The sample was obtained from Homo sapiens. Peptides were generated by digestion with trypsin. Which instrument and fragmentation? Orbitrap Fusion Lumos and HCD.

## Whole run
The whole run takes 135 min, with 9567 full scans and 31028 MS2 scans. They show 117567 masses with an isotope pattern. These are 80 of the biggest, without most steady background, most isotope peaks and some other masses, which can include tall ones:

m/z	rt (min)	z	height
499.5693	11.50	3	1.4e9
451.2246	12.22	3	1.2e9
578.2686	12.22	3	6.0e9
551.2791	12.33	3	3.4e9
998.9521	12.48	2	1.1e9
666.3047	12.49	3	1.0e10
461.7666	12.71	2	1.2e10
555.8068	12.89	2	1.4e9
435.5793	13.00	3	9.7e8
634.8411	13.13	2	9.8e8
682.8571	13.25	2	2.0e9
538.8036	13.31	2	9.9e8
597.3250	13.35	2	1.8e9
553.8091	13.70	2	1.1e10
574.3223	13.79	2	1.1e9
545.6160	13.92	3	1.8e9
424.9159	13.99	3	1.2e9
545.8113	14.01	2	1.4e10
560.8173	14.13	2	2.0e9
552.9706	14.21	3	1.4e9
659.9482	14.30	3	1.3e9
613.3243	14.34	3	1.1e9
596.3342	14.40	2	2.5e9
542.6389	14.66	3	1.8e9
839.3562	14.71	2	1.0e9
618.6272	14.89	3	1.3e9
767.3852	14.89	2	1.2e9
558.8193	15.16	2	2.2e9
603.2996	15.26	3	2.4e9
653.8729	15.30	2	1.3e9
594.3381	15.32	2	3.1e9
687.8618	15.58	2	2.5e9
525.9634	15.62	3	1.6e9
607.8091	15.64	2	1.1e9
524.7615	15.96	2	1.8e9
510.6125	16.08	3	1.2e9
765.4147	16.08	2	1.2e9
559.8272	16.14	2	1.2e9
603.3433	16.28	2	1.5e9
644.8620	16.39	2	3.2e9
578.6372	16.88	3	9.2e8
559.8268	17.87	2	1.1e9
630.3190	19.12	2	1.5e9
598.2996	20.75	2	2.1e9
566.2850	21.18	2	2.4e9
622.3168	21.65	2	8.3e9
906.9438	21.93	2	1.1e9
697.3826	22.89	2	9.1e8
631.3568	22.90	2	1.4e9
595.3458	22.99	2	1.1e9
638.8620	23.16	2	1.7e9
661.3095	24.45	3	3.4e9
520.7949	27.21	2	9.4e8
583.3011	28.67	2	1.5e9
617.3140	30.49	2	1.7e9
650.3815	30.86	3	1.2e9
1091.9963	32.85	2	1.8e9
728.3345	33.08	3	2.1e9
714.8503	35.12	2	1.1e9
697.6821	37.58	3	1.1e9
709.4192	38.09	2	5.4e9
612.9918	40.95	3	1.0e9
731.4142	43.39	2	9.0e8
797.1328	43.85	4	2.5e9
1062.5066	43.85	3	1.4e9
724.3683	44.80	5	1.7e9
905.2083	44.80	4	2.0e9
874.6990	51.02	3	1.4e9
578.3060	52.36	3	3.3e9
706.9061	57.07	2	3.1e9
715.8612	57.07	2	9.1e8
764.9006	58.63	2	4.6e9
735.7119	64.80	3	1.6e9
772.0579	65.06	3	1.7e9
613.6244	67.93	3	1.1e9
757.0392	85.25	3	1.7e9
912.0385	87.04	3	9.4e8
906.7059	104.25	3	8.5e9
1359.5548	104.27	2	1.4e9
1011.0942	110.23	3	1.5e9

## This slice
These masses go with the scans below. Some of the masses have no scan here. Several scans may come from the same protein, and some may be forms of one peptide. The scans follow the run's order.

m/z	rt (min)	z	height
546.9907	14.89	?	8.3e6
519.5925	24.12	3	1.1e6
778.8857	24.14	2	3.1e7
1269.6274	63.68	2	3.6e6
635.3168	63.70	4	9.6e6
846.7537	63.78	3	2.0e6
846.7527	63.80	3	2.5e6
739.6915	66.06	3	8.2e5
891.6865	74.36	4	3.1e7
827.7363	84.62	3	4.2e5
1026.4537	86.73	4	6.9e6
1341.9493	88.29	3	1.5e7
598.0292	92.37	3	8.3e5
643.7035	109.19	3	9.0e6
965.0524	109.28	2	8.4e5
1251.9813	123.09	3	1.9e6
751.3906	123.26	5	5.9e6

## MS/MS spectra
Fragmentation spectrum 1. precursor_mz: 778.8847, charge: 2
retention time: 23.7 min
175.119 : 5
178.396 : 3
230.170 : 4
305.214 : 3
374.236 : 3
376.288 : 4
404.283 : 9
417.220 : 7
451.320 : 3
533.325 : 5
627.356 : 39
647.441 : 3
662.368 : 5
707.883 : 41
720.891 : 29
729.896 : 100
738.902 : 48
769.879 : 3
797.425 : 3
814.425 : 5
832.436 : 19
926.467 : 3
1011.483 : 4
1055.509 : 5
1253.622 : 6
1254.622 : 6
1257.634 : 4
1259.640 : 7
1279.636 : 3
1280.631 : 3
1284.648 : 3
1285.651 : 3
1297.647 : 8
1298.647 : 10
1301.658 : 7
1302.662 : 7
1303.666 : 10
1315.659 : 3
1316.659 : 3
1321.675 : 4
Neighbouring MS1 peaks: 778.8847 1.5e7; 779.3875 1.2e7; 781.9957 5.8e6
Fragment matches:
  729.896 precursor-H3PO4++
  627.356 y(6)
  832.436 b(5)-H3PO4
  404.283 b(1)
  417.220 y(4)
  662.368 b(3)
  533.325 b(2)
  175.119 y(1)
  1055.509 y(10)-H3PO4
  376.288 a(1)
  305.214 whole tag
  797.425 y(8)-H3PO4
  926.467 y(9)-H3PO4
  769.879 precursor-H2O++
Ranked matches:
#1 (tmtpro)-VEETS(ph)PLGNAR 95%
Source protein: NK-tumor recognition protein (NKTR, P30414)

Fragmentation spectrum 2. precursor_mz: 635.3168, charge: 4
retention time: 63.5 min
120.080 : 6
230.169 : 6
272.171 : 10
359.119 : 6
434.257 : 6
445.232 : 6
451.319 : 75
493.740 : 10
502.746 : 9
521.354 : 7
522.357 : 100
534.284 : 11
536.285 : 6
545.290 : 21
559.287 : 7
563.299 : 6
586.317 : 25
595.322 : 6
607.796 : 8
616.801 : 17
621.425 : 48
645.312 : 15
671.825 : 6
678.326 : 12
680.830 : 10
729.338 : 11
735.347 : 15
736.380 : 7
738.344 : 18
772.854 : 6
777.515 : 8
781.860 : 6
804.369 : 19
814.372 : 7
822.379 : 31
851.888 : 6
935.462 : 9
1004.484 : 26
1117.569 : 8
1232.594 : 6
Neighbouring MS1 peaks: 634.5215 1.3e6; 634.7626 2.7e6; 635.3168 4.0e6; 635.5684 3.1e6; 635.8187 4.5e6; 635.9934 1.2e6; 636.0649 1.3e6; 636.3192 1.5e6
Fragment matches:
  522.357 y(2)
  451.319 y(1)
  621.425 y(3)
  822.379 b(5)
  1004.484 b(7)-H3PO4
  545.290 b(2)-H2O
  804.369 b(5)-H2O
  735.347 b(4)
  678.326 b(3)
  935.462 b(6)
  1117.569 b(8)-H3PO4
  777.515 y(5)
  1232.594 b(9)-H3PO4
  563.299 b(2)
  434.257 b(1)
  359.119 internal DGAD
Ranked matches:
#1 (tmtpro)-EEDGSLS(ph)LDGADSTGVVAK(tmtpro) 99%
Source protein: Transcription intermediary factor 1-beta (TRIM28, Q13263)

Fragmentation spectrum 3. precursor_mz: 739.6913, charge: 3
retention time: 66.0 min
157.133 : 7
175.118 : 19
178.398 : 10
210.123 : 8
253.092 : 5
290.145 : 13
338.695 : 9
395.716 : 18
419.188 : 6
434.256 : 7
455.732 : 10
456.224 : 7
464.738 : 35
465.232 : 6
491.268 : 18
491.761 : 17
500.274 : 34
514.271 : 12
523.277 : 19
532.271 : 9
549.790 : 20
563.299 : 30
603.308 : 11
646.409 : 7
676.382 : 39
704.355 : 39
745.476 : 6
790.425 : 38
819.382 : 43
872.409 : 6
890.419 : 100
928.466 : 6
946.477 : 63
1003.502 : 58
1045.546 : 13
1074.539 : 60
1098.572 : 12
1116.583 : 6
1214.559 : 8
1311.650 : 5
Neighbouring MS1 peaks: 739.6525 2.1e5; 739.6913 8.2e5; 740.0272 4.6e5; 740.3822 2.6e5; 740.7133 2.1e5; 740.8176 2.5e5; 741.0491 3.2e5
Fragment matches:
  890.419 y(8)
  946.477 b(6)-H3PO4
  1074.539 y(10)
  1003.502 y(9)
  819.382 y(7)
  676.382 b(3)
  704.355 y(6)
  790.425 b(4)
  563.299 b(2)
  175.118 y(1)
  290.145 y(2)
  1045.546 b(7)-H3PO4
  603.308 y(5)
  532.271 y(4)
  1214.559 b(8)
  434.256 b(1)
  1116.583 b(8)-H3PO4
  419.188 y(3)
  872.409 y(8)-H2O
Ranked matches:
#1 (tmtpro)-EELNS(ph)SVAIADTALEDR 55%
#2 (tmtpro)-EELNSS(ph)VAIADTALEDR 45%
Same sequence; the site is what is uncertain.
Source protein: S1 RNA-binding domain-containing protein 1 (SRBD1, Q8N5C6)

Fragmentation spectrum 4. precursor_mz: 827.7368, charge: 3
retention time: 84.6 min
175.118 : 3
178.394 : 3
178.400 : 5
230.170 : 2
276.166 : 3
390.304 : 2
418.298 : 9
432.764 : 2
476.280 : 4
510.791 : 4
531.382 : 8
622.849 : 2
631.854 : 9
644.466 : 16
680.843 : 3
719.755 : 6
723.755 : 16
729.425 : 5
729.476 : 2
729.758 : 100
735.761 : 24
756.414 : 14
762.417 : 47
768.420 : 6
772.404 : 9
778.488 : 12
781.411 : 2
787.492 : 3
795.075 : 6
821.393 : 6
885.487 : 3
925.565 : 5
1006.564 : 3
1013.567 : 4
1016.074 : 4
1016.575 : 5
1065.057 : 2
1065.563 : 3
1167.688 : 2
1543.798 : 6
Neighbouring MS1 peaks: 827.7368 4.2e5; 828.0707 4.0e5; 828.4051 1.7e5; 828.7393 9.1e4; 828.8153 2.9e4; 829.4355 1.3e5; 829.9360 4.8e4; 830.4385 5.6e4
Fragment matches:
  644.466 b(3)
  418.298 b(1)
  531.382 b(2)
  795.075 precursor-H3PO4+++
  925.565 b(6)-H3PO4
  476.280 y(6)-H3PO4++
  276.166 y(2)
  680.843 y(9)-H3PO4++
  175.118 y(1)
  390.304 a(1)
  432.764 y(5)-H3PO4++
  1167.688 b(8)-H3PO4
Ranked matches:
#1 (tmtpro)-ILIPS(ph)DIES(ph)SK(tmtpro)SS(ph)TR 40%
#2 (tmtpro)-ILIPS(ph)DIES(ph)SK(tmtpro)S(ph)STR 35%
#3 (tmtpro)-ILIPS(ph)DIES(ph)S(ph)K(tmtpro)SSTR 10%
#4 (tmtpro)-ILIPS(ph)DIESS(ph)K(tmtpro)SS(ph)TR 5%
Same sequence; the site is what is uncertain.
Source protein: NK-tumor recognition protein (NKTR, P30414)

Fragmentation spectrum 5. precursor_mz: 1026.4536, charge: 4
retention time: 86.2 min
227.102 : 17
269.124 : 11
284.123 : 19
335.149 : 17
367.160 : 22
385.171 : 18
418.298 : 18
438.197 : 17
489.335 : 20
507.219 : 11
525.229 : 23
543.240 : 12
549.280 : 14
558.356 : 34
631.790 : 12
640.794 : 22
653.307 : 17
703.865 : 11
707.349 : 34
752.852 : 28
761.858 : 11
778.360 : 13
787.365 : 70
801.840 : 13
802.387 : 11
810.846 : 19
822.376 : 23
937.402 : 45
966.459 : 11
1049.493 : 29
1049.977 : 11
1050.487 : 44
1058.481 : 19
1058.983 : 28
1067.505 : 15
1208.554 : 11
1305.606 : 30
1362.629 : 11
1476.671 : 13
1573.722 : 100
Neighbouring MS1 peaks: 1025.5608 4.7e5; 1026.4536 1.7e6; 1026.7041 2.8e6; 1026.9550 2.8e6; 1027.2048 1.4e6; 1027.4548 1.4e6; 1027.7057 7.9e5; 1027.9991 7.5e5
Fragment matches:
  1573.722 y(16)
  787.365 y(16)++
  937.402 y(8)
  1050.487 y(9)
  558.356 b(3)-H3PO4
  707.349 y(6)
  1305.606 y(12)
  1058.983 y(22)++ isotope
  822.376 y(7)
  489.335 b(2)
  284.123 internal PEG
  1058.481 y(22)++
  385.171 internal PEGT
  418.298 b(1)
  335.149 y(2)
  227.102 internal PE
  653.307 y(12)++
  1067.505 b(8)-H3PO4
  549.280 y(4)
  778.360 y(16)-H2O++
  1476.671 y(15)
  543.240 internal PEGTSA
  1049.977 y(22)-NH3++
  966.459 b(7)-H3PO4
  1208.554 y(11)
  1362.629 y(13)
  269.124 internal PGGG
Ranked matches:
#1 (tmtpro)-LAS(ph)PSGS(ph)TSS(ph)GLEVVAPEGTSAPGGGPGTLDDSATIC(cam)R 40%
#2 (tmtpro)-LAS(ph)PSGS(ph)TS(ph)SGLEVVAPEGTSAPGGGPGTLDDSATIC(cam)R 40%
#3 something unlisted 20%
Same sequence; the site is what is uncertain.
Source protein: Transcription intermediary factor 1-beta (TRIM28, Q13263), if the peptide is right

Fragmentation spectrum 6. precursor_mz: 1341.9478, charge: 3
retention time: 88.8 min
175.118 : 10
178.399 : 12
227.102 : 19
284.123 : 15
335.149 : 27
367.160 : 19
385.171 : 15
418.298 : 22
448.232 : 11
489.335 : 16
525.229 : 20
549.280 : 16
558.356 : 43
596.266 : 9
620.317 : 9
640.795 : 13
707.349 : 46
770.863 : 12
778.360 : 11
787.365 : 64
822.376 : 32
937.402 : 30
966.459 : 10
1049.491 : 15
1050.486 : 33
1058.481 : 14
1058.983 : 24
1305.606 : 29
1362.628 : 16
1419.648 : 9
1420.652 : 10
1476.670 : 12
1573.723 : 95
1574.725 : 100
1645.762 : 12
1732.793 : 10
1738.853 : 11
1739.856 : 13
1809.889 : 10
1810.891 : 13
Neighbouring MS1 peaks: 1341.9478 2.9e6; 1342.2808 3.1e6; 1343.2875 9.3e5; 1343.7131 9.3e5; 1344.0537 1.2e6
Fragment matches:
  1574.725 y(16) isotope
  1573.723 y(16)
  787.365 y(16)++
  707.349 y(6)
  558.356 b(3)-H3PO4
  1050.486 y(9)
  822.376 y(7)
  937.402 y(8)
  1305.606 y(12)
  335.149 y(2)
  1058.983 y(22)++ isotope
  418.298 b(1)
  227.102 internal PE
  489.335 b(2)
  1362.628 y(13)
  549.280 y(4)
  385.171 internal PEGT
  284.123 internal PEG
  1058.481 y(22)++
  1810.891 b(16)-H3PO4 isotope
  1739.856 b(15)-H3PO4 isotope
  1476.670 y(15)
  1738.853 b(15)-H3PO4
  778.360 y(16)-H2O++
  448.232 y(3)
  1809.889 b(16)-H3PO4
  966.459 b(7)-H3PO4
  175.118 y(1)
  1420.652 y(14) isotope
  1419.648 y(14)
  596.266 y(11)-NH3++
  620.317 y(5)
Ranked matches:
#1 (tmtpro)-LAS(ph)PSGS(ph)TSSGLEVVAPEGTSAPGGGPGTLDDSATIC(cam)R isolated at M+1 35%
#2 (tmtpro)-LAS(ph)PS(ph)GSTSSGLEVVAPEGTSAPGGGPGTLDDSATIC(cam)R isolated at M+1 25%
#3 (tmtpro)-LAS(ph)PSGSTSS(ph)GLEVVAPEGTSAPGGGPGTLDDSATIC(cam)R isolated at M+1 15%
#4 (tmtpro)-LAS(ph)PSGSTS(ph)SGLEVVAPEGTSAPGGGPGTLDDSATIC(cam)R isolated at M+1 15%
Same sequence; the site is what is uncertain.
Source protein: Transcription intermediary factor 1-beta (TRIM28, Q13263)

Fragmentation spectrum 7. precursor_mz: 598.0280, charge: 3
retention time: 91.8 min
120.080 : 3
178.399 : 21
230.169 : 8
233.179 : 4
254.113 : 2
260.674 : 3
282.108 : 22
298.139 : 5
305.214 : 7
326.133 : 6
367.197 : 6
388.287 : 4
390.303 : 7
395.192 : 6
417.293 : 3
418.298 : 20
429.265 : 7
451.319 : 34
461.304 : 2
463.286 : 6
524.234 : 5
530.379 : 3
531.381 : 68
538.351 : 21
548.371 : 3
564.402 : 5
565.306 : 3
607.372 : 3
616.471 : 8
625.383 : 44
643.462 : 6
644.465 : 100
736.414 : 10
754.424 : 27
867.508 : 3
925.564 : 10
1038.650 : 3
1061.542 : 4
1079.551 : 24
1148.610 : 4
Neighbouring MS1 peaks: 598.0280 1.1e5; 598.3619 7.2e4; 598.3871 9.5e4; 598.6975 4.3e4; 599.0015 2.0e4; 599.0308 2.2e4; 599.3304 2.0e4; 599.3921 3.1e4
Fragment matches:
  644.465 b(3)
  531.381 b(2)
  625.383 y(3)
  451.319 y(1)
  754.424 y(4)
  282.108 internal PS(-h2o)D
  538.351 y(2)
  418.298 b(1)
  736.414 y(4)-H2O
  925.564 b(6)
  616.471 a(3)
  390.303 a(1)
  305.214 whole tag
  395.192 internal IPS(-h2o)D
  524.234 internal PS(-h2o)DIE
  298.139 internal S(-h2o)DI
  1148.610 y(8)
  867.508 y(5)
  1038.650 b(7)
  260.674 y(2)-H2O++
  607.372 y(3)-H2O
Ranked matches:
#1 (tmtpro)-ILIPS(-h2o)DIESSK(tmtpro) 85%
#2 something unlisted 15%
Source protein: NK-tumor recognition protein (NKTR, P30414)

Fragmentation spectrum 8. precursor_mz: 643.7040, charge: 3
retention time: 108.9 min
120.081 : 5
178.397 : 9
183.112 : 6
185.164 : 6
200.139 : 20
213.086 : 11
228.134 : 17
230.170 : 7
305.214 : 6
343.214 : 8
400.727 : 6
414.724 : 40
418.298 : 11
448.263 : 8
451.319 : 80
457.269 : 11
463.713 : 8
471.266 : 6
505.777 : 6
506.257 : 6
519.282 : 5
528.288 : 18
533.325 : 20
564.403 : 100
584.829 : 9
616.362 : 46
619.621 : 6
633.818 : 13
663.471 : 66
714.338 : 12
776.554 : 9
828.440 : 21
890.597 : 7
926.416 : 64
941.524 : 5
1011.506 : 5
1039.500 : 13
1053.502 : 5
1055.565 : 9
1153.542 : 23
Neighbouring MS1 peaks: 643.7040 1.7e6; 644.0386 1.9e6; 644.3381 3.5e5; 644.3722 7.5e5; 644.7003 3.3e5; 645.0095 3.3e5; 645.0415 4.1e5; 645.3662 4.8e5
Fragment matches:
  564.403 y(2)
  451.319 y(1)
  663.471 y(3)
  926.416 b(5)
  616.362 b(3)-H3PO4
  1153.542 b(7)
  828.440 b(5)-H3PO4
  200.139 internal IN-CO
  533.325 b(2)
  228.134 internal IN
  1039.500 b(6)
  714.338 b(3)
  418.298 b(1)
  213.086 internal PD
  776.554 y(4)
  1055.565 b(7)-H3PO4
  890.597 y(5)
  305.214 whole tag
  1011.506 a(6)
  941.524 b(6)-H3PO4
Ranked matches:
#1 (tmtpro)-LDT(ph)PDINIVLK(tmtpro) 99%
Source protein: NK-tumor recognition protein (NKTR, P30414)

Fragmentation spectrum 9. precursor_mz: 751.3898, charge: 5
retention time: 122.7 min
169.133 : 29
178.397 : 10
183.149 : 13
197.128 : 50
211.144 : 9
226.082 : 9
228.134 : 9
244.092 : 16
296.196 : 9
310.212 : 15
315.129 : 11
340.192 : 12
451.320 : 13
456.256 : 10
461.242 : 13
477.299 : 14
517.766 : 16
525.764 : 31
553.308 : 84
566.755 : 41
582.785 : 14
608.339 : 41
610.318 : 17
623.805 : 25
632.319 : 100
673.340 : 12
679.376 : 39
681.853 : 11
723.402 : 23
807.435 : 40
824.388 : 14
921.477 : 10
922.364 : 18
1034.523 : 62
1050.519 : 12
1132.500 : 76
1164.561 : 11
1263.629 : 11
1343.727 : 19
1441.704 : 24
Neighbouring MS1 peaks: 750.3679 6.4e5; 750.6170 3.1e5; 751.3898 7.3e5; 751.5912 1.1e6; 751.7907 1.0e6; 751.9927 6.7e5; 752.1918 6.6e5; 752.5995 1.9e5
Fragment matches:
  553.308 y(5)
  1132.500 y(10)
  1034.523 y(10)-H3PO4
  197.128 internal PV
  566.755 y(10)++
  608.339 b(3)
  807.435 b(5)
  679.376 b(4)
  169.133 internal PV-CO
  1441.704 y(13)
  1343.727 y(13)-H3PO4
  922.364 y(8)
  610.318 internal PVVAEN
  244.092 internal NE
  517.766 y(10)-H3PO4++
  310.212 internal IPV
  824.388 y(8)-H3PO4
  477.299 b(2)
  183.149 internal IP-CO
  1050.519 b(7)
  1263.629 b(9)
  315.129 internal AEN
  1164.561 b(8)
  456.256 y(4)
  921.477 b(6)
  211.144 internal IP
  226.082 internal NE-H2O
  296.196 internal PVV
  228.134 internal VQ
Ranked matches:
#1 (tmtpro)-ATMAQNENVVVQPVVAENIPVIPLSDS(ph)PPPSR 75%
#2 (tmtpro)-ATMAQNENVVVQPVVAENIPVIPLS(ph)DSPPPSR 10%
Same sequence; the site is what is uncertain.
Source protein: NK-tumor recognition protein (NKTR, P30414)

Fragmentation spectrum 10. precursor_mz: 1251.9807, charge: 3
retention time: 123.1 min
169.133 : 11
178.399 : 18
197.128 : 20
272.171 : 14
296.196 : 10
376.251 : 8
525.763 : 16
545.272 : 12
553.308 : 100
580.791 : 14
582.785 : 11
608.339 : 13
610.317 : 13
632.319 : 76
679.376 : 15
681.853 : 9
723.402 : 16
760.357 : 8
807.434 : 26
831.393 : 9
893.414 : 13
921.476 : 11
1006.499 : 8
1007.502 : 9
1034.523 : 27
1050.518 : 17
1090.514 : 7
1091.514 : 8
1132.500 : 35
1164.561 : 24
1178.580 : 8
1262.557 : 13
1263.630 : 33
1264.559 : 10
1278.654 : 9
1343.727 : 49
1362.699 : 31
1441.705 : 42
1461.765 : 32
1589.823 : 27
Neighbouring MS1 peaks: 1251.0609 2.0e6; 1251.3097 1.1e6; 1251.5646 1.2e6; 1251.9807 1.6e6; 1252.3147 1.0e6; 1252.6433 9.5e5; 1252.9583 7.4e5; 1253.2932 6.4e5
Fragment matches:
  553.308 y(5)
  1343.727 y(13)-H3PO4
  1441.705 y(13)
  1132.500 y(10)
  1263.630 b(9)
  1461.765 b(11)
  1362.699 b(10)
  1034.523 y(10)-H3PO4
  1589.823 b(12)
  807.434 b(5)
  1164.561 b(8)
  197.128 internal PV
  1050.518 b(7)
  679.376 b(4)
  610.317 internal PVVAEN
  608.339 b(3)
  169.133 internal PV-CO
  921.476 b(6)
  296.196 internal PVV
  376.251 b(1)
Ranked matches:
#1 (tmtpro)-ATMAQNENVVVQPVVAENIPVIPLSDS(ph)PPPSR isolated at M+1 75%
#2 (tmtpro)-ATMAQNENVVVQPVVAENIPVIPLS(ph)DSPPPSR isolated at M+1 10%
Same sequence; the site is what is uncertain.
Source protein: NK-tumor recognition protein (NKTR, P30414)

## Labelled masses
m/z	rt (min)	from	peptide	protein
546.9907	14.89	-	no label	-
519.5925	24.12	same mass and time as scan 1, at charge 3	(tmtpro)-VEETS(ph)PLGNAR	NKTR
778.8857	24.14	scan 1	(tmtpro)-VEETS(ph)PLGNAR	NKTR
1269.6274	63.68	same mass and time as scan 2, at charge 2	(tmtpro)-EEDGSLS(ph)LDGADSTGVVAK(tmtpro)	TRIM28
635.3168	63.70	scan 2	(tmtpro)-EEDGSLS(ph)LDGADSTGVVAK(tmtpro)	TRIM28
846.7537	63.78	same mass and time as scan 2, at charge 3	(tmtpro)-EEDGSLS(ph)LDGADSTGVVAK(tmtpro)	TRIM28
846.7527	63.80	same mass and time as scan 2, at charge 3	(tmtpro)-EEDGSLS(ph)LDGADSTGVVAK(tmtpro)	TRIM28
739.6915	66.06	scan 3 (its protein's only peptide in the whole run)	(tmtpro)-EELNS(ph)SVAIADTALEDR (site uncertain)	SRBD1 (rests on one peptide)
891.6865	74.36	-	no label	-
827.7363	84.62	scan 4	(tmtpro)-ILIPS(ph)DIES(ph)SK(tmtpro)SS(ph)TR (site uncertain)	NKTR
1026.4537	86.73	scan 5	(tmtpro)-LAS(ph)PSGS(ph)TSS(ph)GLEVVAPEGTSAPGGGPGTLDDSATIC(cam)R (only a guess)	TRIM28, if the peptide is right
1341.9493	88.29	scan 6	(tmtpro)-LAS(ph)PSGS(ph)TSSGLEVVAPEGTSAPGGGPGTLDDSATIC(cam)R isolated at M+1 (site uncertain)	TRIM28
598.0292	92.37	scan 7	(tmtpro)-ILIPS(-h2o)DIESSK(tmtpro)	NKTR
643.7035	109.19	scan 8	(tmtpro)-LDT(ph)PDINIVLK(tmtpro)	NKTR
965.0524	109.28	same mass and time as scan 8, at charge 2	(tmtpro)-LDT(ph)PDINIVLK(tmtpro)	NKTR
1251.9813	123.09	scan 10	(tmtpro)-ATMAQNENVVVQPVVAENIPVIPLSDS(ph)PPPSR isolated at M+1 (site uncertain)	NKTR
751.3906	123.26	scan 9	(tmtpro)-ATMAQNENVVVQPVVAENIPVIPLSDS(ph)PPPSR (site uncertain)	NKTR

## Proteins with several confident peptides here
- Scans 1, 4, 7, 8, 9 and 10: 5 peptides of NK-tumor recognition protein (NKTR, P30414). These scans cover residues 459-473, 587-618 and 1142-1163 of its 1462 residues.
- Scans 2 and 6: 2 peptides of Transcription intermediary factor 1-beta (TRIM28, Q13263). These scans cover residues 592-629 and 677-695 of its 835 residues. Scan 5 may belong here too.